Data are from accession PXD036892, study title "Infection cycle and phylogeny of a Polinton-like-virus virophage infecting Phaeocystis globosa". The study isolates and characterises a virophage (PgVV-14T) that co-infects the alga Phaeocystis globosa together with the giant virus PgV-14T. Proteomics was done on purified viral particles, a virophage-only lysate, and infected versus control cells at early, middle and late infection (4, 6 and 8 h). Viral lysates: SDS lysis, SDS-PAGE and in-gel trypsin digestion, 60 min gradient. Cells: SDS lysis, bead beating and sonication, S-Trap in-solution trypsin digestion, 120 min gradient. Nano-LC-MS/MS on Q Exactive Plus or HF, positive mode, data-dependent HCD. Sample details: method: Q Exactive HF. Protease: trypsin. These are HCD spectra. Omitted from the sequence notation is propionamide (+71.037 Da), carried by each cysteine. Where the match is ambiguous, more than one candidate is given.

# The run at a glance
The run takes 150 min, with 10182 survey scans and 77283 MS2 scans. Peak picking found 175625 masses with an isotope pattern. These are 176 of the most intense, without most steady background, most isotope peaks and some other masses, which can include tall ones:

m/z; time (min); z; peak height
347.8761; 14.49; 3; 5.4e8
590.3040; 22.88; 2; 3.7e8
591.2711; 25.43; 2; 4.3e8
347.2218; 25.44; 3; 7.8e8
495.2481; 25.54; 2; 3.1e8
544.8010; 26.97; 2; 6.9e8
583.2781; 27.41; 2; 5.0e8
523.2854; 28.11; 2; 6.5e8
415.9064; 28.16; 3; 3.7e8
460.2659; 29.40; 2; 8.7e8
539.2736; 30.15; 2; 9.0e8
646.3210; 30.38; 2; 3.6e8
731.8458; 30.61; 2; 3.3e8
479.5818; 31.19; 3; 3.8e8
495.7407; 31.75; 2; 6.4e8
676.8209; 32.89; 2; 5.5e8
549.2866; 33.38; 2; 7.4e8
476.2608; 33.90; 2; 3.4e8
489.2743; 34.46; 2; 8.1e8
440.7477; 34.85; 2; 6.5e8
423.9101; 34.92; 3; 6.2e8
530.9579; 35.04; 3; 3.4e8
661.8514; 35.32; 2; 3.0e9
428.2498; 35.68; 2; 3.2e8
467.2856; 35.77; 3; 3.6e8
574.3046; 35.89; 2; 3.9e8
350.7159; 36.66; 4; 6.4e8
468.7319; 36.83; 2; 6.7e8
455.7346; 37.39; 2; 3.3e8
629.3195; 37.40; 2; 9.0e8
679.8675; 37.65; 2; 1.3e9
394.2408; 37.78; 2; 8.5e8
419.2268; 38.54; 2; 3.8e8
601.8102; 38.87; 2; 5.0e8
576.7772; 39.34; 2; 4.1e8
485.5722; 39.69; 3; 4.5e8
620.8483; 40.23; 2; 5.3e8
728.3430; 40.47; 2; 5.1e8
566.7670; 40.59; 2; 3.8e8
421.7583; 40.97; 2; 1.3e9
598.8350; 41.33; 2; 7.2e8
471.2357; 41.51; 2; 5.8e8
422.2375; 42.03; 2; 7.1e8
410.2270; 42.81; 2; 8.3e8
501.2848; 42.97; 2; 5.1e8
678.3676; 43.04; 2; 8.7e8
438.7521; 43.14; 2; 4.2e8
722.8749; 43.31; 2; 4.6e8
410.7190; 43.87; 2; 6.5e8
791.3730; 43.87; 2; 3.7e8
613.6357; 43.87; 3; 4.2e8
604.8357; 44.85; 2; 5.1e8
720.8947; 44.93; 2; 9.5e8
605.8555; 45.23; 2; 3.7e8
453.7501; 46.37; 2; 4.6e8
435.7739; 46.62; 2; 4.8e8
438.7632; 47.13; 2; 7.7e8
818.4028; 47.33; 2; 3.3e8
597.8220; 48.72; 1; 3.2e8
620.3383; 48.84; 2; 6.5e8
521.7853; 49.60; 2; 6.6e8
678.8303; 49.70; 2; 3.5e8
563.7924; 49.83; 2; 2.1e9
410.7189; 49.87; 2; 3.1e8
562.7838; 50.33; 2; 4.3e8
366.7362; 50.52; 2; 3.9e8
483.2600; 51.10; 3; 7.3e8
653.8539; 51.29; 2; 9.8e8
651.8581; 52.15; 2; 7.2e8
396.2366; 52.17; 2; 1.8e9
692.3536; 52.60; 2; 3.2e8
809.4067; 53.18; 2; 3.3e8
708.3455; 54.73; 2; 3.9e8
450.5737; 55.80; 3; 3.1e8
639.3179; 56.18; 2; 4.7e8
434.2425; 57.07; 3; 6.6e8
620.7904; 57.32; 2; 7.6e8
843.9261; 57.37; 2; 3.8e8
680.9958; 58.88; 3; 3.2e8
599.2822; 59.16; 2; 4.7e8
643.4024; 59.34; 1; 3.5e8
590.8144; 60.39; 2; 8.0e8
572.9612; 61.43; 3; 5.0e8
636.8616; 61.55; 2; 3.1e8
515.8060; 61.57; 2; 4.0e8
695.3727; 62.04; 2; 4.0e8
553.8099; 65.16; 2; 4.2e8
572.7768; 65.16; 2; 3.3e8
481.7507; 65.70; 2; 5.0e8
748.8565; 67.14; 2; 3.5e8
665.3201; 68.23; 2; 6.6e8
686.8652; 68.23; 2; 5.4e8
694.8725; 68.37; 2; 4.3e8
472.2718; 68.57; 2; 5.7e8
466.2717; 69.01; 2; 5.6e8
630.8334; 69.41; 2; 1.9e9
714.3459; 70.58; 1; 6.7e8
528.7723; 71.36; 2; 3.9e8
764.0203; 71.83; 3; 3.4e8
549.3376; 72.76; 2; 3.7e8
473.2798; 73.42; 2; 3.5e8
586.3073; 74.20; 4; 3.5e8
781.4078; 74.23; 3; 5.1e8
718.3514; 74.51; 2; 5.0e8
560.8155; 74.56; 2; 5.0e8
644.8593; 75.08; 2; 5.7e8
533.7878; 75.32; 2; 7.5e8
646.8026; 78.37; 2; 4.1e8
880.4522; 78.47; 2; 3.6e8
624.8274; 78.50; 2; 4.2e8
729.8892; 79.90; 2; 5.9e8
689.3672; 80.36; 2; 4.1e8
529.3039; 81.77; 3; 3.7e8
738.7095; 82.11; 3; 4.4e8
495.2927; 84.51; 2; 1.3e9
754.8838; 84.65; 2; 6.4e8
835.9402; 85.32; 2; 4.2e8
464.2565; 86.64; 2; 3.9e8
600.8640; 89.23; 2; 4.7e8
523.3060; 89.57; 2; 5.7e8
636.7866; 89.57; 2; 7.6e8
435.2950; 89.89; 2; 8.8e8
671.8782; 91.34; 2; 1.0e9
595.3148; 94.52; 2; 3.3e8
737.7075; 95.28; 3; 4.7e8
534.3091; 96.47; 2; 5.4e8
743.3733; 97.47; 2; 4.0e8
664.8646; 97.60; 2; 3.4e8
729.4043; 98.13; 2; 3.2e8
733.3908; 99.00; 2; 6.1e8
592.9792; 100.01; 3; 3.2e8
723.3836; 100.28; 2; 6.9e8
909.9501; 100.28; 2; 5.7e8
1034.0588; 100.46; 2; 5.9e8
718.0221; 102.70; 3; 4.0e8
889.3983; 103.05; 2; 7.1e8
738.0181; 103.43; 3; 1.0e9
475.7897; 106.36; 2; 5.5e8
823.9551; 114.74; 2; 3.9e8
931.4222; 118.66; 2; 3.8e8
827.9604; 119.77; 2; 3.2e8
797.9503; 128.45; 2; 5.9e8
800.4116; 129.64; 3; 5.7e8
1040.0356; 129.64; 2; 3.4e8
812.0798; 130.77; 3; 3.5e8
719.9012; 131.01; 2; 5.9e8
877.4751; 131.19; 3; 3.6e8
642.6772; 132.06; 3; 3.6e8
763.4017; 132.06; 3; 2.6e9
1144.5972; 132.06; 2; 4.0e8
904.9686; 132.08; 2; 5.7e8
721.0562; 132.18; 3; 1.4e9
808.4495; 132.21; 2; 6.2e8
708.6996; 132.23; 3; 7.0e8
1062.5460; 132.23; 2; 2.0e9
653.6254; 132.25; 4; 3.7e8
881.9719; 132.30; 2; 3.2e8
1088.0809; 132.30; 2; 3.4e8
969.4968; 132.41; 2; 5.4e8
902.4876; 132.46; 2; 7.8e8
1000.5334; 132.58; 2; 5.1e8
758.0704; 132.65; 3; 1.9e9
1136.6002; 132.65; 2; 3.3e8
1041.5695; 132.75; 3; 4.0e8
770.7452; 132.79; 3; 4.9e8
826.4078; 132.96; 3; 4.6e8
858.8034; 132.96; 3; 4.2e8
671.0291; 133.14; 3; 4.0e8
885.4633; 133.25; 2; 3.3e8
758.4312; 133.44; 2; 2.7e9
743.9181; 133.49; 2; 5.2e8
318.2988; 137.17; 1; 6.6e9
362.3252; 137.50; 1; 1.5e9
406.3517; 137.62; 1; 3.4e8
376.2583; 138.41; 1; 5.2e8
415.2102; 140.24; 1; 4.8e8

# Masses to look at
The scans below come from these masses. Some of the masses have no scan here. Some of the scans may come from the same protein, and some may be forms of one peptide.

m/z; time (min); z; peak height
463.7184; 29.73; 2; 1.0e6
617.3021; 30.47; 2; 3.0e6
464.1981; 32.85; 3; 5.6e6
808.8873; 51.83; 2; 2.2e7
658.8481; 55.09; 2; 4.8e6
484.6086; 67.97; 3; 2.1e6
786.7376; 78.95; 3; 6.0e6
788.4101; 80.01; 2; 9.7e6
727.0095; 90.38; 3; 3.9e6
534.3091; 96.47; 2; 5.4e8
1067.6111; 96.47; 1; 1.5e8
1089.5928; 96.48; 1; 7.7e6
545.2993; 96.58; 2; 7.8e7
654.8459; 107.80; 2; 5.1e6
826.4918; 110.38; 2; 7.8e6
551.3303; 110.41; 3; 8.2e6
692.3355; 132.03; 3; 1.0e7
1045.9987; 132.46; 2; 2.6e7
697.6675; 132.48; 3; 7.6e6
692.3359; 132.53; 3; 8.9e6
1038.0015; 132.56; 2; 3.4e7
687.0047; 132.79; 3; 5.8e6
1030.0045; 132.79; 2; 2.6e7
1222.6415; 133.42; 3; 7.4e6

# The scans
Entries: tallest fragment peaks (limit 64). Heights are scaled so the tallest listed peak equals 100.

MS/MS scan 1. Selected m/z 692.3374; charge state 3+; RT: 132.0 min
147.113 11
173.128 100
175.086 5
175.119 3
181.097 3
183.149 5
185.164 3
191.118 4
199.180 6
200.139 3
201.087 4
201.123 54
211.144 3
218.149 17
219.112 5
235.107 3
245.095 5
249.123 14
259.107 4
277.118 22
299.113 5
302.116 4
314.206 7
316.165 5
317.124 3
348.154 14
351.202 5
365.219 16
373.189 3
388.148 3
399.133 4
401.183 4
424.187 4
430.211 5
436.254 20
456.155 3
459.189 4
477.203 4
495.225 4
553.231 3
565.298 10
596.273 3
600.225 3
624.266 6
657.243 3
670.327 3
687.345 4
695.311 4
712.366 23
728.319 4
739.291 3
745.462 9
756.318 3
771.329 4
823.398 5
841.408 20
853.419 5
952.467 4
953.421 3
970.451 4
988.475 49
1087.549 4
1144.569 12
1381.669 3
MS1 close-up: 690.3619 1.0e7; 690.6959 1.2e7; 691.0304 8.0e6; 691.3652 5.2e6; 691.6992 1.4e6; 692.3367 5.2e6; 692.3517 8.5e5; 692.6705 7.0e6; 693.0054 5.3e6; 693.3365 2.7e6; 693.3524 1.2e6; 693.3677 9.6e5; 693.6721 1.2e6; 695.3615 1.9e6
Suggested sequence: TVIW(ox)NGPM(ox)GVFEFEAFAK
Reliability: favoured
Competing matches: TVIW(ox)NGP(ox)MGVFEFEAFAK (outside chance)
From: Phosphoglycerate kinase (PANT1444_LOCUS16923, A0A7S0F4H3, Phaeocystis antarctica), if the peptide is right
Labelled peaks for the first candidate:
147.113  y1
218.149  y2
365.219  y3
436.254  y4
565.298  y5
712.366  y6
841.408  y7
1087.549  y9
1144.569  y10
201.123  b2
314.206  b3
687.345  b6
200.139  y2-H2O
823.398  y7-H2O
1381.669  y13-CH4SO
970.451  b9-H2O
173.128  a2
191.118  internal AF-CO
201.087  internal EA
219.112  internal AF
245.095  internal PM(ox)
249.123  internal FE-CO
259.107  internal FE-H2O
277.118  internal FE
302.116  internal GPM(ox)
316.165  internal IW(ox)
317.124  internal W(ox)N
348.154  internal FEA
401.183  internal PM(ox)GV
424.187  internal FEF
430.211  internal IW(ox)N
495.225  internal FEAF
553.231  internal FEFE

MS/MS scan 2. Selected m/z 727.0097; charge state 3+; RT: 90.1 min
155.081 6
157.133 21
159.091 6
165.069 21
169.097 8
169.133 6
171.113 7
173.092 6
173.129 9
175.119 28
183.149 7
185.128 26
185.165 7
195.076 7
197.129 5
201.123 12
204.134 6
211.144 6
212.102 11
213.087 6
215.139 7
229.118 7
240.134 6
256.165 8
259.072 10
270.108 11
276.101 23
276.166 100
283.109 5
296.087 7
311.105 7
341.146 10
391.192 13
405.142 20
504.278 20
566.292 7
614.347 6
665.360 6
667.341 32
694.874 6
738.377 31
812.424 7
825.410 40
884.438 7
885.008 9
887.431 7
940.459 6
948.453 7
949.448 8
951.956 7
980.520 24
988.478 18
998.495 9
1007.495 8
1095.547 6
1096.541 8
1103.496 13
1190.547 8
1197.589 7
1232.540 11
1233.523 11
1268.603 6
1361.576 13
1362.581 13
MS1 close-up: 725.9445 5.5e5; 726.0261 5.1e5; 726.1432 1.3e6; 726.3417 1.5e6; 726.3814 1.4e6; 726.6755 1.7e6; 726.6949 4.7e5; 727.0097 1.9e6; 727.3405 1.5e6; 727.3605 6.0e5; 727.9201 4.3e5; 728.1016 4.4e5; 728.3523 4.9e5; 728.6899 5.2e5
Suggested sequence: not identified

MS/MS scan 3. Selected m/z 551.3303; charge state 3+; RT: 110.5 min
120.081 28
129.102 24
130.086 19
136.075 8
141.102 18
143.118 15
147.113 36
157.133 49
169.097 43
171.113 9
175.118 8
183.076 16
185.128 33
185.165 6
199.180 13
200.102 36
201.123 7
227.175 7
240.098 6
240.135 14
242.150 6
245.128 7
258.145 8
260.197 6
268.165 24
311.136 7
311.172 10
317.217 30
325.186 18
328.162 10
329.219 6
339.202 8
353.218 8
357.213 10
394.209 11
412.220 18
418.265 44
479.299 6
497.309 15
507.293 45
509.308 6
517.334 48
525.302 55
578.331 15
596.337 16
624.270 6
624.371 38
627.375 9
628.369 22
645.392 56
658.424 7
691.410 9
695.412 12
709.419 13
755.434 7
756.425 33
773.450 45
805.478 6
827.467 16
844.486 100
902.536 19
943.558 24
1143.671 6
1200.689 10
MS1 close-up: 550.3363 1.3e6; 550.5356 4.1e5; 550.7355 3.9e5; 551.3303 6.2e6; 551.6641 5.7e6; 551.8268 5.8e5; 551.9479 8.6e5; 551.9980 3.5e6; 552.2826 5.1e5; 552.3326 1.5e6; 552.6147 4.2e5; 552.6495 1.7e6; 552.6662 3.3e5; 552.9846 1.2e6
Suggested sequence: LAPAVGSLVAQQVTGLK
Reliability: secure
Competing matches: none in contention
From: FAD-dependent oxidoreductase domain-containing protein 1 (PANT1444_LOCUS49, A0A7S0DV94, Phaeocystis antarctica)
Labelled peaks:
147.113  y1
260.197  y2
317.217  y3
418.265  y4
517.334  y5
645.392  y6
773.450  y7
844.486  y8
943.558  y9
1143.671  y11
1200.689  y12
185.128  b2
353.218  b4
509.308  b6
596.337  b7
709.419  b8
129.102  y1-H2O
130.086  y1-NH3
201.123  y4-NH3++
627.375  y6-H2O
628.369  y6-NH3
755.434  y7-H2O
756.425  y7-NH3
827.467  y8-NH3
578.331  b7-H2O
691.410  b8-H2O
157.133  a2
141.102  internal AP-CO
143.118  internal AV-CO
169.097  internal AP
171.113  internal AV
200.102  internal AQ
240.135  internal APA
258.145  internal GSL
268.165  internal PAV
325.186  internal PAVG
328.162  internal AQQ
339.202  internal APAV
357.213  internal VGSL
412.220  internal PAVGS
525.302  internal PAVGSL

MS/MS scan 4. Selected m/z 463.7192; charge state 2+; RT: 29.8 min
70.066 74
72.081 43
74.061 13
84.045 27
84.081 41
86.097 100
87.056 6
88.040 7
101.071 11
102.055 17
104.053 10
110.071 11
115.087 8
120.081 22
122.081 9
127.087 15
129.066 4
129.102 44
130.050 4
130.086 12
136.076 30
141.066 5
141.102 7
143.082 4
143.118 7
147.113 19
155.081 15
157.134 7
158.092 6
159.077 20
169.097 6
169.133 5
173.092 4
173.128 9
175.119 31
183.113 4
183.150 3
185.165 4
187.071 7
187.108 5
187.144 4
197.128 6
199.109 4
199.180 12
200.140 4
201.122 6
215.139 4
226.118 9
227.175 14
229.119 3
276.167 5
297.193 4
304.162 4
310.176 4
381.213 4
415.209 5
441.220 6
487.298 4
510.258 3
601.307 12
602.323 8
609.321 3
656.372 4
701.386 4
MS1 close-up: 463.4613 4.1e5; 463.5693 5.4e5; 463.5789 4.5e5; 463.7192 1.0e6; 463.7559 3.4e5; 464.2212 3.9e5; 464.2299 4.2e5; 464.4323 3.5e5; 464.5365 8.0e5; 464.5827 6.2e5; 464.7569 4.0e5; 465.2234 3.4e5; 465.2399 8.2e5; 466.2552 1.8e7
Suggested sequence: DAMVEAYK
Reliability: probable
Competing matches: none in contention
From: FKBP3 basic tilted helix bundle domain-containing protein (PANT1444_LOCUS16545, A0A7S0HTU9, Phaeocystis antarctica)
Labelled peaks:
147.113  y1
310.176  y2
381.213  y3
510.258  y4
609.321  y5
187.071  b2
129.102  y1-H2O
130.086  y1-NH3
88.040  a1
159.077  a2
72.081  immonium V
84.045  immonium E-H2O
84.081  immonium K-NH3
102.055  immonium E
104.053  immonium M
136.076  immonium Y

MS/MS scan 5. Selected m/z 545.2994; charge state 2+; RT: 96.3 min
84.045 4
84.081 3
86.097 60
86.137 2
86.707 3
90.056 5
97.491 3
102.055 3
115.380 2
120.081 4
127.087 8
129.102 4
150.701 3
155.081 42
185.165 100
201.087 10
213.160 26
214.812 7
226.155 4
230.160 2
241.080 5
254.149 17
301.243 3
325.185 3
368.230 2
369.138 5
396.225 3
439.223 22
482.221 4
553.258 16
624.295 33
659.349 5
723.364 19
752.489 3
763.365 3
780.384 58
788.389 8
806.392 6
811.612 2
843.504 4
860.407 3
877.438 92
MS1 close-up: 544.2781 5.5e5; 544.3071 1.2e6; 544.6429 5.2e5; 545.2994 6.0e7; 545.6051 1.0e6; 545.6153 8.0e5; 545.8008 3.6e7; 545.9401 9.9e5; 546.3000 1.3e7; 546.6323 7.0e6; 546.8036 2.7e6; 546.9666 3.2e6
Suggested sequence: VLPGVAALQEA + a sodium ion in place of a proton (+21.982 Da) (site open)
Reliability: probable
Competing matches: none in contention
From: Phosphoglycerate kinase (PANT1444_LOCUS16923, A0A7S0F4H3, Phaeocystis antarctica)
Labelled peaks:
90.056  y1
241.080  y2
369.138  y3
482.221  y4
553.258  y5
624.295  y6
723.364  y7
780.384  y8
877.438  y9
213.160  b2
763.365  y8-NH3
860.407  y9-NH3
185.165  a2
127.087  internal PG-CO
155.081  internal PG
254.149  internal PGV
325.185  internal PGVA
396.225  internal PGVAA
84.045  immonium Q-NH3
86.097  immonium L/I

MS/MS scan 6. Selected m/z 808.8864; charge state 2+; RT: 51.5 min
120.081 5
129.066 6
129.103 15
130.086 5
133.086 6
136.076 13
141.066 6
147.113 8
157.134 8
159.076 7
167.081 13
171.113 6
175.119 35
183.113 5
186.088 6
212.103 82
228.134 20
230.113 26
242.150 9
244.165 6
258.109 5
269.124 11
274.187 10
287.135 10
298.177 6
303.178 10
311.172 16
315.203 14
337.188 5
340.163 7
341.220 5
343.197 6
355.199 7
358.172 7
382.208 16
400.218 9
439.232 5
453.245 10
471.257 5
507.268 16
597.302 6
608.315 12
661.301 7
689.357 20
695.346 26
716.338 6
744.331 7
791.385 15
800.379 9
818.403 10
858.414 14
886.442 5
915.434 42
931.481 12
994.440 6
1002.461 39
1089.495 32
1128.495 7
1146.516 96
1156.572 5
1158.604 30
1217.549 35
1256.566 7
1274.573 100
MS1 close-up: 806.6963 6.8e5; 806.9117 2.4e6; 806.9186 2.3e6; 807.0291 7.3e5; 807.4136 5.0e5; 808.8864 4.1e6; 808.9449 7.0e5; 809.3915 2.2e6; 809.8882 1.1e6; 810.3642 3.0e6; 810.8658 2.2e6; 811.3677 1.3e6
Suggested sequence: ASALGAGSSGYSTGFQR
Reliability: secure
Competing matches: none in contention
From: FAD-dependent oxidoreductase domain-containing protein 1 (PANT1444_LOCUS49, A0A7S0DV94, Phaeocystis antarctica)
Labelled peaks:
175.119  y1
303.178  y2
507.268  y4
608.315  y5
695.346  y6
858.414  y7
915.434  y8
1002.461  y9
1089.495  y10
1146.516  y11
1217.549  y12
1274.573  y13
159.076  b2
230.113  b3
343.197  b4
400.218  b5
471.257  b6
1256.566  y13-H2O
141.066  b2-H2O
212.103  b3-H2O
382.208  b5-H2O
453.245  b6-H2O
597.302  b8-H2O
315.203  a4
800.379  precursor-NH3++
129.066  internal GA
171.113  internal LG
186.088  internal GAG
242.150  internal ALG
120.081  immonium F
136.076  immonium Y

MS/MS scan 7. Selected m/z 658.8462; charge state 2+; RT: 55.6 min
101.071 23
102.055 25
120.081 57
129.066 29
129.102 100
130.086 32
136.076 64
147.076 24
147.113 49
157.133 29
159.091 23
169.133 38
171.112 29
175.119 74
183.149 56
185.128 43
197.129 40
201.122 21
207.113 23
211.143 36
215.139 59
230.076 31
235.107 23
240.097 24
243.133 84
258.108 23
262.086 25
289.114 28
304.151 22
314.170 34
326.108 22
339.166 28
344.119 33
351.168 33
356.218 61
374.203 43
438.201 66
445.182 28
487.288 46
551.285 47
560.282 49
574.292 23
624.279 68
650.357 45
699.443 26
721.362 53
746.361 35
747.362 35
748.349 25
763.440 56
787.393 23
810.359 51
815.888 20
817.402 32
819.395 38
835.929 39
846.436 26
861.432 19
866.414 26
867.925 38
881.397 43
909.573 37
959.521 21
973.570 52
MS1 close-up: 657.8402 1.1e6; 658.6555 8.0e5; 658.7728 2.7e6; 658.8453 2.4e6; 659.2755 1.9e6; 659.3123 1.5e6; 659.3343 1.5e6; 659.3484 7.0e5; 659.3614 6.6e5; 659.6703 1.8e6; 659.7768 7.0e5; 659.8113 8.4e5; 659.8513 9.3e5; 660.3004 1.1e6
Suggested sequence: GGGGDPILVGM(ox)TVK
Reliability: probable
Competing matches: none in contention
From: Eukaryotic translation initiation factor 5B (PANT1444_LOCUS17996, A0A7S0HY01, Phaeocystis antarctica)
Labelled peaks:
147.113  y1
551.285  y5
650.357  y6
763.440  y7
973.570  y9
487.288  y9++
344.119  b5
129.102  y1-H2O
130.086  y1-NH3
699.443  y7-CH4SO
909.573  y9-CH4SO
326.108  b5-H2O

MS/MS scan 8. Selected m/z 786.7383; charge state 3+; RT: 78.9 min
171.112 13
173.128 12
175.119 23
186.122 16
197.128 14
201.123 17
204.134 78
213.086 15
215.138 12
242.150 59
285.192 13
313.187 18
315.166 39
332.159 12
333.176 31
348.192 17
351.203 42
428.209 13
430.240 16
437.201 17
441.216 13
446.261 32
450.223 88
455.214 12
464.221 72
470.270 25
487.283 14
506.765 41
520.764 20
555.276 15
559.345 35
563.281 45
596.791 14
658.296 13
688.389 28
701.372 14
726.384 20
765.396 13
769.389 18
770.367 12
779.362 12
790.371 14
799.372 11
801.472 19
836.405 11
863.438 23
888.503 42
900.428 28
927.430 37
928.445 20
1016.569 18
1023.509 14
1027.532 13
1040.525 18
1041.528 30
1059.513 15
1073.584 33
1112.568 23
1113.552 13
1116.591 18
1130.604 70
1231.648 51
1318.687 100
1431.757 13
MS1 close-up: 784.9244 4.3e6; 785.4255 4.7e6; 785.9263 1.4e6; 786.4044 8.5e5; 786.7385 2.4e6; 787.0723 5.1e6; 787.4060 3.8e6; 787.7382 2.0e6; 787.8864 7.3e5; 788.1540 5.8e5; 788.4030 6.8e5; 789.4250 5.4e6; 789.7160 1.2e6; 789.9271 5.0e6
Suggested sequence: AGLAEKMSHISTGGGASLELLEGK picked at isotope +2
Reliability: probable
Competing matches: none in contention
From: Phosphoglycerate kinase (PANT1444_LOCUS16923, A0A7S0F4H3, Phaeocystis antarctica)
Labelled peaks:
204.134  y2
333.176  y3
446.261  y4
559.345  y5
688.389  y6
801.472  y7
888.503  y8
1016.569  y10
1073.584  y11
1130.604  y12
1231.648  y13
1318.687  y14
1431.757  y15
242.150  b3
313.187  b4
701.372  b7
186.122  y2-H2O
315.166  y3-H2O
285.192  a4
171.112  internal GL
173.128  internal IS-CO
201.123  internal IS

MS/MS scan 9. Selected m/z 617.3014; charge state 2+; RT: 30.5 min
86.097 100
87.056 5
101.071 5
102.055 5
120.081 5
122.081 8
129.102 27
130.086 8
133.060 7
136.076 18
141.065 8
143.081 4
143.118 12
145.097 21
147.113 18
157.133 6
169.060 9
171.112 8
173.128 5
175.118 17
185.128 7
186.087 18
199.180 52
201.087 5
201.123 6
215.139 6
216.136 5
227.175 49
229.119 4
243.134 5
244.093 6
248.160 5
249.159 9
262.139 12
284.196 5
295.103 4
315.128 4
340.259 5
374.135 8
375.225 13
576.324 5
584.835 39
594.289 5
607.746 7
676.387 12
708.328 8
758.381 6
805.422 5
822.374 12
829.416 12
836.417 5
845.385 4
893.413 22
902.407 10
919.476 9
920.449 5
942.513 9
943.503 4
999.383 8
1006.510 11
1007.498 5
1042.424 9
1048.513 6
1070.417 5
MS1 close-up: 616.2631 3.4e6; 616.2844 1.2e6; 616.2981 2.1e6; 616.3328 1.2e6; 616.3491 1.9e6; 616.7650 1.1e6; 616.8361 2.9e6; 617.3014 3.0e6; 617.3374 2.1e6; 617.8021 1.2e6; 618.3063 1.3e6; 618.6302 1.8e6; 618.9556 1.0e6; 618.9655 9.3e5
Suggested sequence: ANENESTILDK
Reliability: secure
Competing matches: none in contention
From: E1 ubiquitin-activating enzyme (PANT1444_LOCUS20518, A0A7S0I4P3, Phaeocystis antarctica)
Labelled peaks:
147.113  y1
262.139  y2
375.225  y3
676.387  y6
805.422  y7
919.476  y8
1048.513  y9
186.087  b2
315.128  b3
129.102  y1-H2O
130.086  y1-NH3
169.060  b2-NH3
86.097  immonium L/I
87.056  immonium N
102.055  immonium E
Further peaks fit a co-eluting peptide: ILIANNGM(ox)AATK, 2+, precursor 616.84. Ions: b2 227.175, y2 248.160, b3 340.259, y6 594.289, y7 708.328, y8 822.374, y9 893.413

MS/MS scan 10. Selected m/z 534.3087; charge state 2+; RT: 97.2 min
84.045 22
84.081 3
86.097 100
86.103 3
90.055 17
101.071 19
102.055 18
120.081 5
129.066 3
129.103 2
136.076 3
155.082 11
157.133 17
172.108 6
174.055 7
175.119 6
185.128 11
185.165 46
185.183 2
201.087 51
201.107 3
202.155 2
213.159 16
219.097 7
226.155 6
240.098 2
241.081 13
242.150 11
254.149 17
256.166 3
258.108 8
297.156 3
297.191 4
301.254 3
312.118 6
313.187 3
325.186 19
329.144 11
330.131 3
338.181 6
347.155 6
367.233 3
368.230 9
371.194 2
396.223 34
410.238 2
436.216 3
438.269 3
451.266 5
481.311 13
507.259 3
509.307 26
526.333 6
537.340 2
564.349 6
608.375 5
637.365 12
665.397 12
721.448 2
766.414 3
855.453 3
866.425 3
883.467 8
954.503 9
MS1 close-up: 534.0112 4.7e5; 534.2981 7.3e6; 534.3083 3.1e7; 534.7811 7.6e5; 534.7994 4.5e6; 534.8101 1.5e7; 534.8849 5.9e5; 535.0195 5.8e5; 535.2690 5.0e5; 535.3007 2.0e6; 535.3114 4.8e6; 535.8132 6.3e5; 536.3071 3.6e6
Against scan 5, the neutral mass is about 21.98 Da lighter. The peaks in common include scan 5's b2 and y1. Moved by the same mass: that scan's y2 to 219.097, y3 to 347.155, y9 to 855.453.
Suggested sequence: VLPGVAALQEA
Reliability: secure
Competing matches: none in contention
From: Phosphoglycerate kinase (PANT1444_LOCUS16923, A0A7S0F4H3, Phaeocystis antarctica)
Labelled peaks:
90.055  y1
219.097  y2
347.155  y3
855.453  y9
213.159  b2
367.233  b4
537.340  b6
608.375  b7
201.087  y2-H2O
329.144  y3-H2O
330.131  y3-NH3
185.165  a2
242.150  internal VAA
254.149  internal PGV
256.166  internal AAL
313.187  internal ALQ
325.186  internal PGVA
371.194  internal LQE
396.223  internal PGVAA
509.307  internal PGVAAL
84.045  immonium E-H2O
86.097  immonium L/I
101.071  immonium Q
102.055  immonium E

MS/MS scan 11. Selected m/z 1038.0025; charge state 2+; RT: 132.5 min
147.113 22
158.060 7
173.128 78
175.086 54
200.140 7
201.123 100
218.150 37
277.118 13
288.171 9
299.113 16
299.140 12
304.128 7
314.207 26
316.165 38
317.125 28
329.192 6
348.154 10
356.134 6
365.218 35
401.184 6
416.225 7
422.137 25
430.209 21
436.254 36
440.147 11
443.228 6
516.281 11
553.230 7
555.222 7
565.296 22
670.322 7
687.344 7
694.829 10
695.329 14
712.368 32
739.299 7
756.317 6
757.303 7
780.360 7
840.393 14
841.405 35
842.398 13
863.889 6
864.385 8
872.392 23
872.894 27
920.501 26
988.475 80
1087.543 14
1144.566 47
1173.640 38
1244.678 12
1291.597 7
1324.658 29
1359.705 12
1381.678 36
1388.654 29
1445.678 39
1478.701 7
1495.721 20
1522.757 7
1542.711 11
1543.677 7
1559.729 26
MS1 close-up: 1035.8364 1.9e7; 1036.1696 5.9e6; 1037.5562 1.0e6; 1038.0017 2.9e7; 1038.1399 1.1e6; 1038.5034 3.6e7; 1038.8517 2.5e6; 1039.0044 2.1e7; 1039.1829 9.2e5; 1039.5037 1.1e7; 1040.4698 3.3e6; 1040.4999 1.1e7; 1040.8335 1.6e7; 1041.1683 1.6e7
Suggested sequence: TVIW(ox)NGPM(ox)GVFEFEAFAK
Reliability: probable
Competing matches: none in contention
From: Phosphoglycerate kinase (PANT1444_LOCUS16923, A0A7S0F4H3, Phaeocystis antarctica)
Labelled peaks:
147.113  y1
218.150  y2
365.218  y3
436.254  y4
565.296  y5
712.368  y6
841.405  y7
1144.566  y10
1291.597  y11
1388.654  y12
694.829  y12++
1445.678  y13
1559.729  y14
780.360  y14++
201.123  b2
314.207  b3
516.281  b4
687.344  b6
200.140  y2-H2O
1324.658  y12-CH4SO
1381.678  y13-CH4SO
1495.721  y14-CH4SO
872.392  y15-H2O++
872.894  y15-NH3++
670.322  b6-NH3
173.128  a2
277.118  internal FE
288.171  internal IW(ox)-CO
316.165  internal IW(ox)
317.125  internal W(ox)N
348.154  internal FEA
401.184  internal PM(ox)GV
430.209  internal IW(ox)N
553.230  internal FEFE
695.329  y12++ 13C

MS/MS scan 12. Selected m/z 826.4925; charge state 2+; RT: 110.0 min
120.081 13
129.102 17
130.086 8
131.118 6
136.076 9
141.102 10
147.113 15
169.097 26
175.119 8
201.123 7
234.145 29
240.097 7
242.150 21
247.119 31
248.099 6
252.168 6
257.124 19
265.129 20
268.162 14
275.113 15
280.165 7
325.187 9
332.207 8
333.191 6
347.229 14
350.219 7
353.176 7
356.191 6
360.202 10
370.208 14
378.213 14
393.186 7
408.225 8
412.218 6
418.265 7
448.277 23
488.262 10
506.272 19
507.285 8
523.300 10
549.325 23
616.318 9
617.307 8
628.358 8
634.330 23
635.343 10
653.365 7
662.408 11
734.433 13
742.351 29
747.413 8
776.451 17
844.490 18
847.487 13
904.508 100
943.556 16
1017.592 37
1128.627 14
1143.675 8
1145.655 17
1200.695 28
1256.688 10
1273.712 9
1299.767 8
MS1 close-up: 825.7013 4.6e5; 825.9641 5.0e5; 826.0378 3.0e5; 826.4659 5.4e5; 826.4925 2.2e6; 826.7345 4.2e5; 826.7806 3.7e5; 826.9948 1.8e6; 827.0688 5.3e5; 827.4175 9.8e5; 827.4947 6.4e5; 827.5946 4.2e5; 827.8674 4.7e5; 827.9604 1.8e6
The same neutral mass as scan 3, at another charge. Recurring here: scan 3's y1, y4, y8, y9, y11 and y12.
Suggested sequence: LAPAVGSLVAQQVTGLK
Reliability: probable
Competing matches: none in contention
From: FAD-dependent oxidoreductase domain-containing protein 1 (PANT1444_LOCUS49, A0A7S0DV94, Phaeocystis antarctica)
Labelled peaks:
147.113  y1
418.265  y4
844.490  y8
943.556  y9
1143.675  y11
1200.695  y12
1299.767  y13
734.433  y15++
129.102  y1-H2O
130.086  y1-NH3

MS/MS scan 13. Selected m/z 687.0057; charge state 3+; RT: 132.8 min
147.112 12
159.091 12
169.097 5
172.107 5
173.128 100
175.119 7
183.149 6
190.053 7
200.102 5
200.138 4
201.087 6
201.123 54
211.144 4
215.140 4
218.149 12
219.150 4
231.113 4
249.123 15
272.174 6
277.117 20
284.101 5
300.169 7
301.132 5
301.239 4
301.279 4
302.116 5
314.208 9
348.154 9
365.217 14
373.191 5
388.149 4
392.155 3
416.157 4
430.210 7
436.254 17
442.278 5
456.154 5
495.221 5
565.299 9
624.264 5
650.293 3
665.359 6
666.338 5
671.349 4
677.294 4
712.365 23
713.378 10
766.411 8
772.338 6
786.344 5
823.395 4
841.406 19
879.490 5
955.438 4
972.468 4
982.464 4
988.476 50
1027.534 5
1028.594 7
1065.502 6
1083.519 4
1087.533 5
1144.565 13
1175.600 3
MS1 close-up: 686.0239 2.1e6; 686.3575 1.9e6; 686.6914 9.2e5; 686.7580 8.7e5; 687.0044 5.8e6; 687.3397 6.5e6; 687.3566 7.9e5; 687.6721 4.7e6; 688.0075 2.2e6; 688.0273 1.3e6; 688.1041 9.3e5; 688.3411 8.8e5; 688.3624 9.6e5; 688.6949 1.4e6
Compared with scan 11, this peptide measures about 16.00 Da lighter. Recurring here: that scan's y1, y2, y3, y4, y5, y6, y7 and y10. Shifted by that mass: that scan's b6 to 671.349.
Suggested sequence: TVIWNGPM(ox)GVFEFEAFAK
Reliability: secure
Competing matches: none in contention
From: Phosphoglycerate kinase (PANT1444_LOCUS16923, A0A7S0F4H3, Phaeocystis antarctica)
Labelled peaks:
147.112  y1
218.149  y2
365.217  y3
436.254  y4
565.299  y5
712.365  y6
841.406  y7
988.476  y8
1144.565  y10
201.123  b2
314.208  b3
671.349  b6
200.138  y2-H2O
823.395  y7-H2O
955.438  b9-NH3
173.128  a2
201.087  internal EA
249.123  internal FE-CO
272.174  internal IW-CO
277.117  internal FE
300.169  internal IW
302.116  internal GPM(ox)
348.154  internal FEA
416.157  internal NGPM(ox)
495.221  internal FEAF
677.294  internal PM(ox)GVFE
159.091  immonium W

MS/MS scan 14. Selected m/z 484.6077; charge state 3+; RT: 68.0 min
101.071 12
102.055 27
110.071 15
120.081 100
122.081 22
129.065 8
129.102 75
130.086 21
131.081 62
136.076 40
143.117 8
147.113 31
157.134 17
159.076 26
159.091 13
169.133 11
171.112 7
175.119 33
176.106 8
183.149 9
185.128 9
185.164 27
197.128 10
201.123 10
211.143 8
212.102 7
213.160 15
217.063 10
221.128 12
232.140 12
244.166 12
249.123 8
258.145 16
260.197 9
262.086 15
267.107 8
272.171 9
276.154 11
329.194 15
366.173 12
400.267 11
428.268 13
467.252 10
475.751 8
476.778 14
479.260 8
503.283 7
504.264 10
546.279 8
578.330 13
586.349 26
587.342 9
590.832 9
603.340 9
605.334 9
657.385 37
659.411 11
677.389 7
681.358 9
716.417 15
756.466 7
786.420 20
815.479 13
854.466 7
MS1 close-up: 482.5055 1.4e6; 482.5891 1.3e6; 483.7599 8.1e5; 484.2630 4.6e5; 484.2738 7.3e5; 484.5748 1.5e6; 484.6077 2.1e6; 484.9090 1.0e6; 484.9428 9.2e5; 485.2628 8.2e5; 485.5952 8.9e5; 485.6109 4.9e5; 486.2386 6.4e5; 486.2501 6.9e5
Suggested sequence: no peptide assigned

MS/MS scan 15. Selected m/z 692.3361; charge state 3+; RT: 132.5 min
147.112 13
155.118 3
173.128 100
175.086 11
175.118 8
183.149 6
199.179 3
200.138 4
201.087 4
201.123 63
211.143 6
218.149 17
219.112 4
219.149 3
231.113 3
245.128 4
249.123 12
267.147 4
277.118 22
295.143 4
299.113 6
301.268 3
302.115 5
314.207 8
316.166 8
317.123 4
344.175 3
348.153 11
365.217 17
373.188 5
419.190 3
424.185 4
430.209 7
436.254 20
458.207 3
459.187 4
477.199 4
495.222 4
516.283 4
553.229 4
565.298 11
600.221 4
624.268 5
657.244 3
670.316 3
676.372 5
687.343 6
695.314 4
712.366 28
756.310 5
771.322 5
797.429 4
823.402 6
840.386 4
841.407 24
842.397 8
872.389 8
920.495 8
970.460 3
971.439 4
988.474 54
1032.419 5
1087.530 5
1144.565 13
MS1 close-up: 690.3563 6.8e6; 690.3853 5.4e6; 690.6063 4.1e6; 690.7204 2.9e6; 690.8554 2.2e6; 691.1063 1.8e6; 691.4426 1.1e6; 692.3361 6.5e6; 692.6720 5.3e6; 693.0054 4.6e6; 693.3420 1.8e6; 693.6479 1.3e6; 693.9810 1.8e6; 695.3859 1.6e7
The same neutral mass as scan 11, at another charge and at about the same time. Recurring here: that scan's y1, y2, y3, y4, y5, y6, y7 and y10.
Suggested sequence: TVIW(ox)NGPM(ox)GVFEFEAFAK
Reliability: favoured
Competing matches: TVIW(ox)NGP(ox)MGVFEFEAFAK (outside chance)
From: Phosphoglycerate kinase (PANT1444_LOCUS16923, A0A7S0F4H3, Phaeocystis antarctica)
Labelled peaks for the first candidate:
147.112  y1
218.149  y2
365.217  y3
436.254  y4
565.298  y5
712.366  y6
841.407  y7
1144.565  y10
201.123  b2
314.207  b3
516.283  b4
687.343  b6
1087.530  b10
200.138  y2-H2O
823.402  y7-H2O
872.389  y15-H2O++
670.316  b6-NH3
173.128  a2
201.087  internal EA
219.112  internal AF
249.123  internal FE-CO
277.118  internal FE
302.115  internal GPM(ox)
316.166  internal IW(ox)
317.123  internal W(ox)N
348.153  internal FEA
419.190  internal EAFA
424.185  internal FEF
430.209  internal IW(ox)N
477.199  internal EFEA
495.222  internal FEAF
553.229  internal FEFE

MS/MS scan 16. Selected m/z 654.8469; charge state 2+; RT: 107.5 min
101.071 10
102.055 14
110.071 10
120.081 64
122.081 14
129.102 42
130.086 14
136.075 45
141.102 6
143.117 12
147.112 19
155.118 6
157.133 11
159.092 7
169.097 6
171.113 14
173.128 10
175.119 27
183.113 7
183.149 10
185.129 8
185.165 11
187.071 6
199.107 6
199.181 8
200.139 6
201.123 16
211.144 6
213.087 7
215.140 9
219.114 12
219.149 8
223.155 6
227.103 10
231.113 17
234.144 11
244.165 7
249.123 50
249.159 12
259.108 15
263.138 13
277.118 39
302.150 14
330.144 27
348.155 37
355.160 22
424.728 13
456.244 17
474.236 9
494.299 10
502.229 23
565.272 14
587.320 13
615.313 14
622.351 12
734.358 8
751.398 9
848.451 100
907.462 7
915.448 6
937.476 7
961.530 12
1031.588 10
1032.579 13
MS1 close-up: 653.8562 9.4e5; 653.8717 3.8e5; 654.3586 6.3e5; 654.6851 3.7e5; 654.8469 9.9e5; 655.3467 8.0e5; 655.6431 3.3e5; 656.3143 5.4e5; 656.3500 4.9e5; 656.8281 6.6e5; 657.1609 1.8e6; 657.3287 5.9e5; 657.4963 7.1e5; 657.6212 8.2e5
Suggested sequence: EFALPEQFISK
Reliability: secure
Competing matches: none in contention
From: C-CAP/cofactor C-like domain-containing protein (PANT1444_LOCUS18842, A0A7S0I044, Phaeocystis antarctica)
Labelled peaks:
147.112  y1
234.144  y2
494.299  y4
622.351  y5
751.398  y6
848.451  y7
424.728  y7++
961.530  y8
1032.579  y9
277.118  b2
348.155  b3
129.102  y1-H2O
130.086  y1-NH3
259.108  b2-H2O
330.144  b3-H2O
102.055  a1
249.123  a2
157.133  internal AL-CO
173.128  internal IS-CO
183.113  internal IS-H2O
183.149  internal LP-CO
185.129  internal AL
199.107  internal PE-CO
201.123  internal IS
211.144  internal LP
219.114  internal FA
227.103  internal PE
355.160  internal PEQ
502.229  internal PEQF
615.313  internal PEQFI
101.071  immonium Q
120.081  immonium F

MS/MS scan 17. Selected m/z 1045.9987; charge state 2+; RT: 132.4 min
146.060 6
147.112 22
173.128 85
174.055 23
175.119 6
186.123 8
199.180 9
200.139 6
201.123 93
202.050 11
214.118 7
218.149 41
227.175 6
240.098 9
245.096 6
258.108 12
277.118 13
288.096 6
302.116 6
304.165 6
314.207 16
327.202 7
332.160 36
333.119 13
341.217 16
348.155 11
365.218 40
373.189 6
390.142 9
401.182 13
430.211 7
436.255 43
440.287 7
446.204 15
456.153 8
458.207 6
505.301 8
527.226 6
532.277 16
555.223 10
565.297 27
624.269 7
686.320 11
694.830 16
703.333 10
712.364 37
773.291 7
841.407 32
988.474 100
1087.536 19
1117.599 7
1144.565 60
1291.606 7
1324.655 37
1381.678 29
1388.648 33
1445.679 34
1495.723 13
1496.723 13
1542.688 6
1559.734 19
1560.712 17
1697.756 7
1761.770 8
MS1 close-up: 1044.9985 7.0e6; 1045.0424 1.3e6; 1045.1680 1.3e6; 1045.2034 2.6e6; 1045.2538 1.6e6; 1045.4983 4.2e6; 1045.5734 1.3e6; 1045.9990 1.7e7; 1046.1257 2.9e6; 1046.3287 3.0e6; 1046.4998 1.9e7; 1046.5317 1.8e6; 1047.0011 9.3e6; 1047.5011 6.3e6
Relative to scan 11, the neutral mass is about 15.99 Da heavier. The peaks in common include that scan's y5, y6, y7, y10, y11, y12, y12++ and y13. Moved by the same mass: that scan's b4 to 532.277, b6 to 703.333.
Suggested sequence: TVIW(diox)NGPM(ox)GVFEFEAFAK
Reliability: probable
Competing matches: none in contention
From: Phosphoglycerate kinase (PANT1444_LOCUS16923, A0A7S0F4H3, Phaeocystis antarctica)
Labelled peaks:
147.112  y1
218.149  y2
365.218  y3
436.255  y4
565.297  y5
712.364  y6
841.407  y7
988.474  y8
1087.536  y9
1144.565  y10
1291.606  y11
1388.648  y12
694.830  y12++
1445.679  y13
201.123  b2
314.207  b3
532.277  b4
703.333  b6
200.139  y2-H2O
1324.655  y12-CH4SO
1381.678  y13-CH4SO
1495.723  y14-CH4SO
1542.688  y14-NH3
686.320  b6-NH3
173.128  a2
245.096  internal PM(ox)
277.118  internal FE
302.116  internal GPM(ox)
304.165  internal GVF
332.160  internal IW(diox)
333.119  internal W(diox)N
348.155  internal FEA
390.142  internal W(diox)NG
401.182  internal PM(ox)GV
446.204  internal IW(diox)N
1496.723  y14-CH4SO 13C

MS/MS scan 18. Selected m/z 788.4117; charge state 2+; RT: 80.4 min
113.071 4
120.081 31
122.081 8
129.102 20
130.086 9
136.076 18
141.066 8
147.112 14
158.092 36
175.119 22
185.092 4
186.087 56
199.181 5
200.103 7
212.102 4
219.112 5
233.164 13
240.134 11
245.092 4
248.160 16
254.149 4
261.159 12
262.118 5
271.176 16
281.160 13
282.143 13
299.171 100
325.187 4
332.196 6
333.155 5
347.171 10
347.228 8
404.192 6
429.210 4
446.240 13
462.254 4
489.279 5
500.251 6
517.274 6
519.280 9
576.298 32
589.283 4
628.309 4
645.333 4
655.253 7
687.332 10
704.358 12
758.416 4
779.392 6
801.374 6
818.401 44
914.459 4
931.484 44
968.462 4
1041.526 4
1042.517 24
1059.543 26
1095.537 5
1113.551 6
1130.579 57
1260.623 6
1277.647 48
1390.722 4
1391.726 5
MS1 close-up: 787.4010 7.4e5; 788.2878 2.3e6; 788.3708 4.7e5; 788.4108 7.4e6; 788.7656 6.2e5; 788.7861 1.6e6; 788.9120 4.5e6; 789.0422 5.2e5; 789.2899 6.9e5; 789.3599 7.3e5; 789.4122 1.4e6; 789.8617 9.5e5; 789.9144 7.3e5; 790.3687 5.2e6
Suggested sequence: NALFAQLNQGGDVTK
Reliability: secure
Competing matches: none in contention
From: C-CAP/cofactor C-like domain-containing protein (PANT1444_LOCUS18842, A0A7S0I044, Phaeocystis antarctica)
Labelled peaks:
147.112  y1
248.160  y2
347.228  y3
462.254  y4
519.280  y5
576.298  y6
704.358  y7
818.401  y8
931.484  y9
1059.543  y10
1130.579  y11
1277.647  y12
1390.722  y13
186.087  b2
299.171  b3
446.240  b4
517.274  b5
645.333  b6
758.416  b7
129.102  y1-H2O
130.086  y1-NH3
687.332  y7-NH3
801.374  y8-NH3
914.459  y9-NH3
1041.526  y10-H2O
1042.517  y10-NH3
1113.551  y11-NH3
1260.623  y12-NH3
281.160  b3-H2O
282.143  b3-NH3
429.210  b4-NH3
500.251  b5-NH3
628.309  b6-NH3
158.092  a2
271.176  a3
489.279  a5
200.103  internal AQ
219.112  internal FA
233.164  internal LF-CO
261.159  internal LF
332.196  internal ALF
347.171  internal FAQ
120.081  immonium F
1391.726  y13 13C

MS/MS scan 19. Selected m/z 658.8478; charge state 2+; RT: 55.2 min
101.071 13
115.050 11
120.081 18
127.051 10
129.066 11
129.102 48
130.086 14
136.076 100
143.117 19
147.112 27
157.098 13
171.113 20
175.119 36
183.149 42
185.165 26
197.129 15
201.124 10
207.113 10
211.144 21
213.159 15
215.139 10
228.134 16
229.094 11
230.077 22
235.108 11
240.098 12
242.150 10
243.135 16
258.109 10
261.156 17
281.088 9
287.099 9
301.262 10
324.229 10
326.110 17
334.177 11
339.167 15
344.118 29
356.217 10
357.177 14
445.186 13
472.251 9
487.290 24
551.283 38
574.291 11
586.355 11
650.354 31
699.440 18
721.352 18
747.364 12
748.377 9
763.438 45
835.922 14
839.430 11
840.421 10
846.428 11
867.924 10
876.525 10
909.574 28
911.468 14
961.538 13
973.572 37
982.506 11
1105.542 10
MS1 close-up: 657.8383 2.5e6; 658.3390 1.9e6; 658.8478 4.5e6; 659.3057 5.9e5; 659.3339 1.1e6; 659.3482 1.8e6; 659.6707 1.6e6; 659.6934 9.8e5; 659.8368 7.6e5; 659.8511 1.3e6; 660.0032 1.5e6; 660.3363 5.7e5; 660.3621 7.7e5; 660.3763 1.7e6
The same precursor as scan 7 and at about the same time. The peaks in common include that scan's b5, y1, y5, y6, y7, y9 and y9++.
Suggested sequence: GGGGDPILVGM(ox)TVK
Reliability: secure
Competing matches: none in contention
From: Eukaryotic translation initiation factor 5B (PANT1444_LOCUS17996, A0A7S0HY01, Phaeocystis antarctica)
Labelled peaks:
147.112  y1
551.283  y5
650.354  y6
763.438  y7
876.525  y8
973.572  y9
487.290  y9++
115.050  b2
229.094  b4
344.118  b5
129.102  y1-H2O
130.086  y1-NH3
586.355  y6-CH4SO
699.440  y7-CH4SO
909.574  y9-CH4SO
326.110  b5-H2O
230.077  internal GGD
287.099  internal GGGD
324.229  internal PIL

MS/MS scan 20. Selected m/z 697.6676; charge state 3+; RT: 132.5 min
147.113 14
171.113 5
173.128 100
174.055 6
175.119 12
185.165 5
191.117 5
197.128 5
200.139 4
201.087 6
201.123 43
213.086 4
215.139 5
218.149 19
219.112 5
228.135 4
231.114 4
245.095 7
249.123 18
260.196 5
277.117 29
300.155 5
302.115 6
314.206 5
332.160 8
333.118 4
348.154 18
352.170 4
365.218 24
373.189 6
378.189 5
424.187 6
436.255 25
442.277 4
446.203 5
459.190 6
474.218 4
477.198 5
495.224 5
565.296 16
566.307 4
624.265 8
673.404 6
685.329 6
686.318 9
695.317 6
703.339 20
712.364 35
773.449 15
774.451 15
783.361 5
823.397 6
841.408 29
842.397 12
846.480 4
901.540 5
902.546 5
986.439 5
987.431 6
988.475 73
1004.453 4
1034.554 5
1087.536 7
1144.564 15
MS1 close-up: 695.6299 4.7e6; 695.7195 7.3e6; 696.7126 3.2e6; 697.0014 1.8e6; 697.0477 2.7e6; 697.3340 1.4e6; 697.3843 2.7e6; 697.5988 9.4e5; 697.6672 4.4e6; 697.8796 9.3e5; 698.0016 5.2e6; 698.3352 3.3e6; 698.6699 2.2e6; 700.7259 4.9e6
Same neutral mass as scan 17, in a different charge state and at about the same time. The peaks in common include scan 17's y3, y4, y5, y6, y7, y8, y9 and y10.
Suggested sequence: TVIW(diox)NGPM(ox)GVFEFEAFAK
Reliability: favoured
Competing matches: TVIW(diox)NGP(ox)MGVFEFEAFAK (outside chance)
From: Phosphoglycerate kinase (PANT1444_LOCUS16923, A0A7S0F4H3, Phaeocystis antarctica)
Labelled peaks for the first candidate:
147.113  y1
218.149  y2
365.218  y3
436.255  y4
565.296  y5
712.364  y6
841.408  y7
988.475  y8
1087.536  y9
1144.564  y10
201.123  b2
314.206  b3
703.339  b6
1004.453  b9
200.139  y2-H2O
823.397  y7-H2O
685.329  b6-H2O
686.318  b6-NH3
783.361  b7-NH3
986.439  b9-H2O
987.431  b9-NH3
173.128  a2
191.117  internal AF-CO
201.087  internal EA
219.112  internal AF
245.095  internal PM(ox)
249.123  internal FE-CO
277.117  internal FE
302.115  internal GPM(ox)
332.160  internal IW(diox)
333.118  internal W(diox)N
348.154  internal FEA
424.187  internal FEF
446.203  internal IW(diox)N
477.198  internal EFEA
495.224  internal FEAF

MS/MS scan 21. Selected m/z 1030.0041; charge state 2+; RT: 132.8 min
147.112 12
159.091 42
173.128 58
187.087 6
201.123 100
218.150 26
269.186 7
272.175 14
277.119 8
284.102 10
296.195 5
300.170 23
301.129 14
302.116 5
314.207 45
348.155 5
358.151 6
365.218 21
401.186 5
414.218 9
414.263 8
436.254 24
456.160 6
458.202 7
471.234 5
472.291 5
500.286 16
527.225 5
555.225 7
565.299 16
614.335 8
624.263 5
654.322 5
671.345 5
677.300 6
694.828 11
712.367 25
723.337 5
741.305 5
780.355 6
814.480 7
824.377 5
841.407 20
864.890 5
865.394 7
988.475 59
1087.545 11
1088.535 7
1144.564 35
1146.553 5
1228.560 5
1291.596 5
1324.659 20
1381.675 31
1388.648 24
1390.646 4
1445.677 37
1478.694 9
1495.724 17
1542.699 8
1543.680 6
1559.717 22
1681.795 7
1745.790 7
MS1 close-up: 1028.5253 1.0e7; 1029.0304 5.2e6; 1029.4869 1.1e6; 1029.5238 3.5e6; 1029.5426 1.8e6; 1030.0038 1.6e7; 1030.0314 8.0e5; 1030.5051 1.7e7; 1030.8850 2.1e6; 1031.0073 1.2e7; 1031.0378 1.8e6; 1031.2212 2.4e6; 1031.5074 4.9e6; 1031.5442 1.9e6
Same neutral mass as scan 13, in a different charge state and at about the same time. Recurring here: that scan's y2, y3, y4, y5, y6, y7, y8 and y10.
Suggested sequence: TVIWNGPM(ox)GVFEFEAFAK
Reliability: secure
Competing matches: none in contention
From: Phosphoglycerate kinase (PANT1444_LOCUS16923, A0A7S0F4H3, Phaeocystis antarctica)
Labelled peaks:
147.112  y1
218.150  y2
365.218  y3
436.254  y4
565.299  y5
712.367  y6
841.407  y7
988.475  y8
1087.545  y9
1144.564  y10
1291.596  y11
1388.648  y12
694.828  y12++
1445.677  y13
723.337  y13++
1559.717  y14
780.355  y14++
1745.790  y15
201.123  b2
314.207  b3
500.286  b4
671.345  b6
824.377  y7-NH3
1324.659  y12-CH4SO
1381.675  y13-CH4SO
1495.724  y14-CH4SO
1542.699  y14-NH3
1681.795  y15-CH4SO
864.890  y15-NH3++
296.195  b3-H2O
654.322  b6-NH3
173.128  a2
472.291  a4
272.175  internal IW-CO
277.119  internal FE
300.170  internal IW
301.129  internal WN
302.116  internal GPM(ox)
348.155  internal FEA
358.151  internal WNG
401.186  internal PM(ox)GV
471.234  internal IWNG
159.091  immonium W
865.394  y15-NH3++ 13C

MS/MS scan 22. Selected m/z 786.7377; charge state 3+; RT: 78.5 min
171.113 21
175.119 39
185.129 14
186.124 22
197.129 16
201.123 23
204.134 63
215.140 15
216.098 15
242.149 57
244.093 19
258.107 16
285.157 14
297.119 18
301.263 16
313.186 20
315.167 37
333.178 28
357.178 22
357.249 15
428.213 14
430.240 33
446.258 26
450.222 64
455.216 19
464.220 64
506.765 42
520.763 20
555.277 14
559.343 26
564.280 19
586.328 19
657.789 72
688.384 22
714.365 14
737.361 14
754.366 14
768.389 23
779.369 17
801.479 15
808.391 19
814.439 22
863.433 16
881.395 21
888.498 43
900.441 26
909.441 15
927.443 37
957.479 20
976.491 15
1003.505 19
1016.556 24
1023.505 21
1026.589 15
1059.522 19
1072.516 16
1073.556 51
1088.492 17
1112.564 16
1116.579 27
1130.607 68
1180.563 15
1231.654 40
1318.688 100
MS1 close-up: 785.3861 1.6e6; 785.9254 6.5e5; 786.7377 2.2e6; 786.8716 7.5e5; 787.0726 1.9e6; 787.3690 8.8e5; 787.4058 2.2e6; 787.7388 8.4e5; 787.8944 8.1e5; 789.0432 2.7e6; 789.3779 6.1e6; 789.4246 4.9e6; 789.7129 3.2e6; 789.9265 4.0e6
Suggested sequence: AGLAEKMSHISTGGGASLELLEGK picked at isotope +2
Reliability: probable
Competing matches: none in contention
From: Phosphoglycerate kinase (PANT1444_LOCUS16923, A0A7S0F4H3, Phaeocystis antarctica)
Labelled peaks:
204.134  y2
333.178  y3
446.258  y4
559.343  y5
688.384  y6
801.479  y7
888.498  y8
1016.556  y10
1130.607  y12
1231.654  y13
1318.688  y14
242.149  b3
313.186  b4
186.124  y2-H2O
315.167  y3-H2O
1003.505  b21-H2O++
216.098  internal TGG

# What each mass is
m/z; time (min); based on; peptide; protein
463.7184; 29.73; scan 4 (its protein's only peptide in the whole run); DAMVEAYK; FKBP3 basic tilted helix bundle domain-containing protein (A0A7S0HTU9) (rests on one peptide)
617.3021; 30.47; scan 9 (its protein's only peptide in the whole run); ANENESTILDK; E1 ubiquitin-activating enzyme (A0A7S0I4P3) (rests on one peptide)
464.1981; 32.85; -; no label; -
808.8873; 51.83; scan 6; ASALGAGSSGYSTGFQR; FAD-dependent oxidoreductase domain-containing protein 1 (A0A7S0DV94)
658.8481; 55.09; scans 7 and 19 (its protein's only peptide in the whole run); GGGGDPILVGM(ox)TVK; Eukaryotic translation initiation factor 5B (A0A7S0HY01) (rests on one peptide)
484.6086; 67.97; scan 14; no label; -
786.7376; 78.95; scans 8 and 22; AGLAEKMSHISTGGGASLELLEGK picked at isotope +2; Phosphoglycerate kinase (A0A7S0F4H3)
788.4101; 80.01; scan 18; NALFAQLNQGGDVTK; C-CAP/cofactor C-like domain-containing protein (A0A7S0I044)
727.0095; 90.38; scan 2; no label; -
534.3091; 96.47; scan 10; VLPGVAALQEA; Phosphoglycerate kinase (A0A7S0F4H3)
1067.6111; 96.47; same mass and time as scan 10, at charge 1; VLPGVAALQEA; Phosphoglycerate kinase (A0A7S0F4H3)
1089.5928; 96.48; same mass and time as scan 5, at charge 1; VLPGVAALQEA and a sodium ion in place of a proton (+21.982 Da), position not fixed by the fragments; Phosphoglycerate kinase (A0A7S0F4H3)
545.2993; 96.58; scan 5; VLPGVAALQEA + a sodium ion in place of a proton (+21.982 Da) (site open); Phosphoglycerate kinase (A0A7S0F4H3)
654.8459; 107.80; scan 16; EFALPEQFISK; C-CAP/cofactor C-like domain-containing protein (A0A7S0I044)
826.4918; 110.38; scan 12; LAPAVGSLVAQQVTGLK; FAD-dependent oxidoreductase domain-containing protein 1 (A0A7S0DV94)
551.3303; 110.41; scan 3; LAPAVGSLVAQQVTGLK; FAD-dependent oxidoreductase domain-containing protein 1 (A0A7S0DV94)
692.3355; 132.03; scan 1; TVIW(ox)NGPM(ox)GVFEFEAFAK (uncertain); Phosphoglycerate kinase (A0A7S0F4H3), if the peptide is right
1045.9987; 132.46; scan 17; TVIW(diox)NGPM(ox)GVFEFEAFAK; Phosphoglycerate kinase (A0A7S0F4H3)
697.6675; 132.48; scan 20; TVIW(diox)NGPM(ox)GVFEFEAFAK (site uncertain); Phosphoglycerate kinase (A0A7S0F4H3)
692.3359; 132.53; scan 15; TVIW(ox)NGPM(ox)GVFEFEAFAK (site uncertain); Phosphoglycerate kinase (A0A7S0F4H3)
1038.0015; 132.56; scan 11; TVIW(ox)NGPM(ox)GVFEFEAFAK; Phosphoglycerate kinase (A0A7S0F4H3)
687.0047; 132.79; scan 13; TVIWNGPM(ox)GVFEFEAFAK; Phosphoglycerate kinase (A0A7S0F4H3)
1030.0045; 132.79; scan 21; TVIWNGPM(ox)GVFEFEAFAK; Phosphoglycerate kinase (A0A7S0F4H3)
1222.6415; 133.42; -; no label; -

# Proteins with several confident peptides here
- Scans 3, 6 and 12: 2 peptides of FAD-dependent oxidoreductase domain-containing protein 1 (PANT1444_LOCUS49, A0A7S0DV94, Phaeocystis antarctica). These scans cover residues 67-83 and 402-418 of its 447 residues.
- Scans 5, 8, 10, 11, 13, 15, 17, 20, 21 and 22: 3 peptides of Phosphoglycerate kinase (PANT1444_LOCUS16923, A0A7S0F4H3, Phaeocystis antarctica). These scans cover residues 351-368 and 402-436 of its 436 residues. Scan 1 may belong here too.
- Scans 16 and 18: 2 peptides of C-CAP/cofactor C-like domain-containing protein (PANT1444_LOCUS18842, A0A7S0I044, Phaeocystis antarctica). These scans cover residues 38-52 and 222-232 of its 249 residues.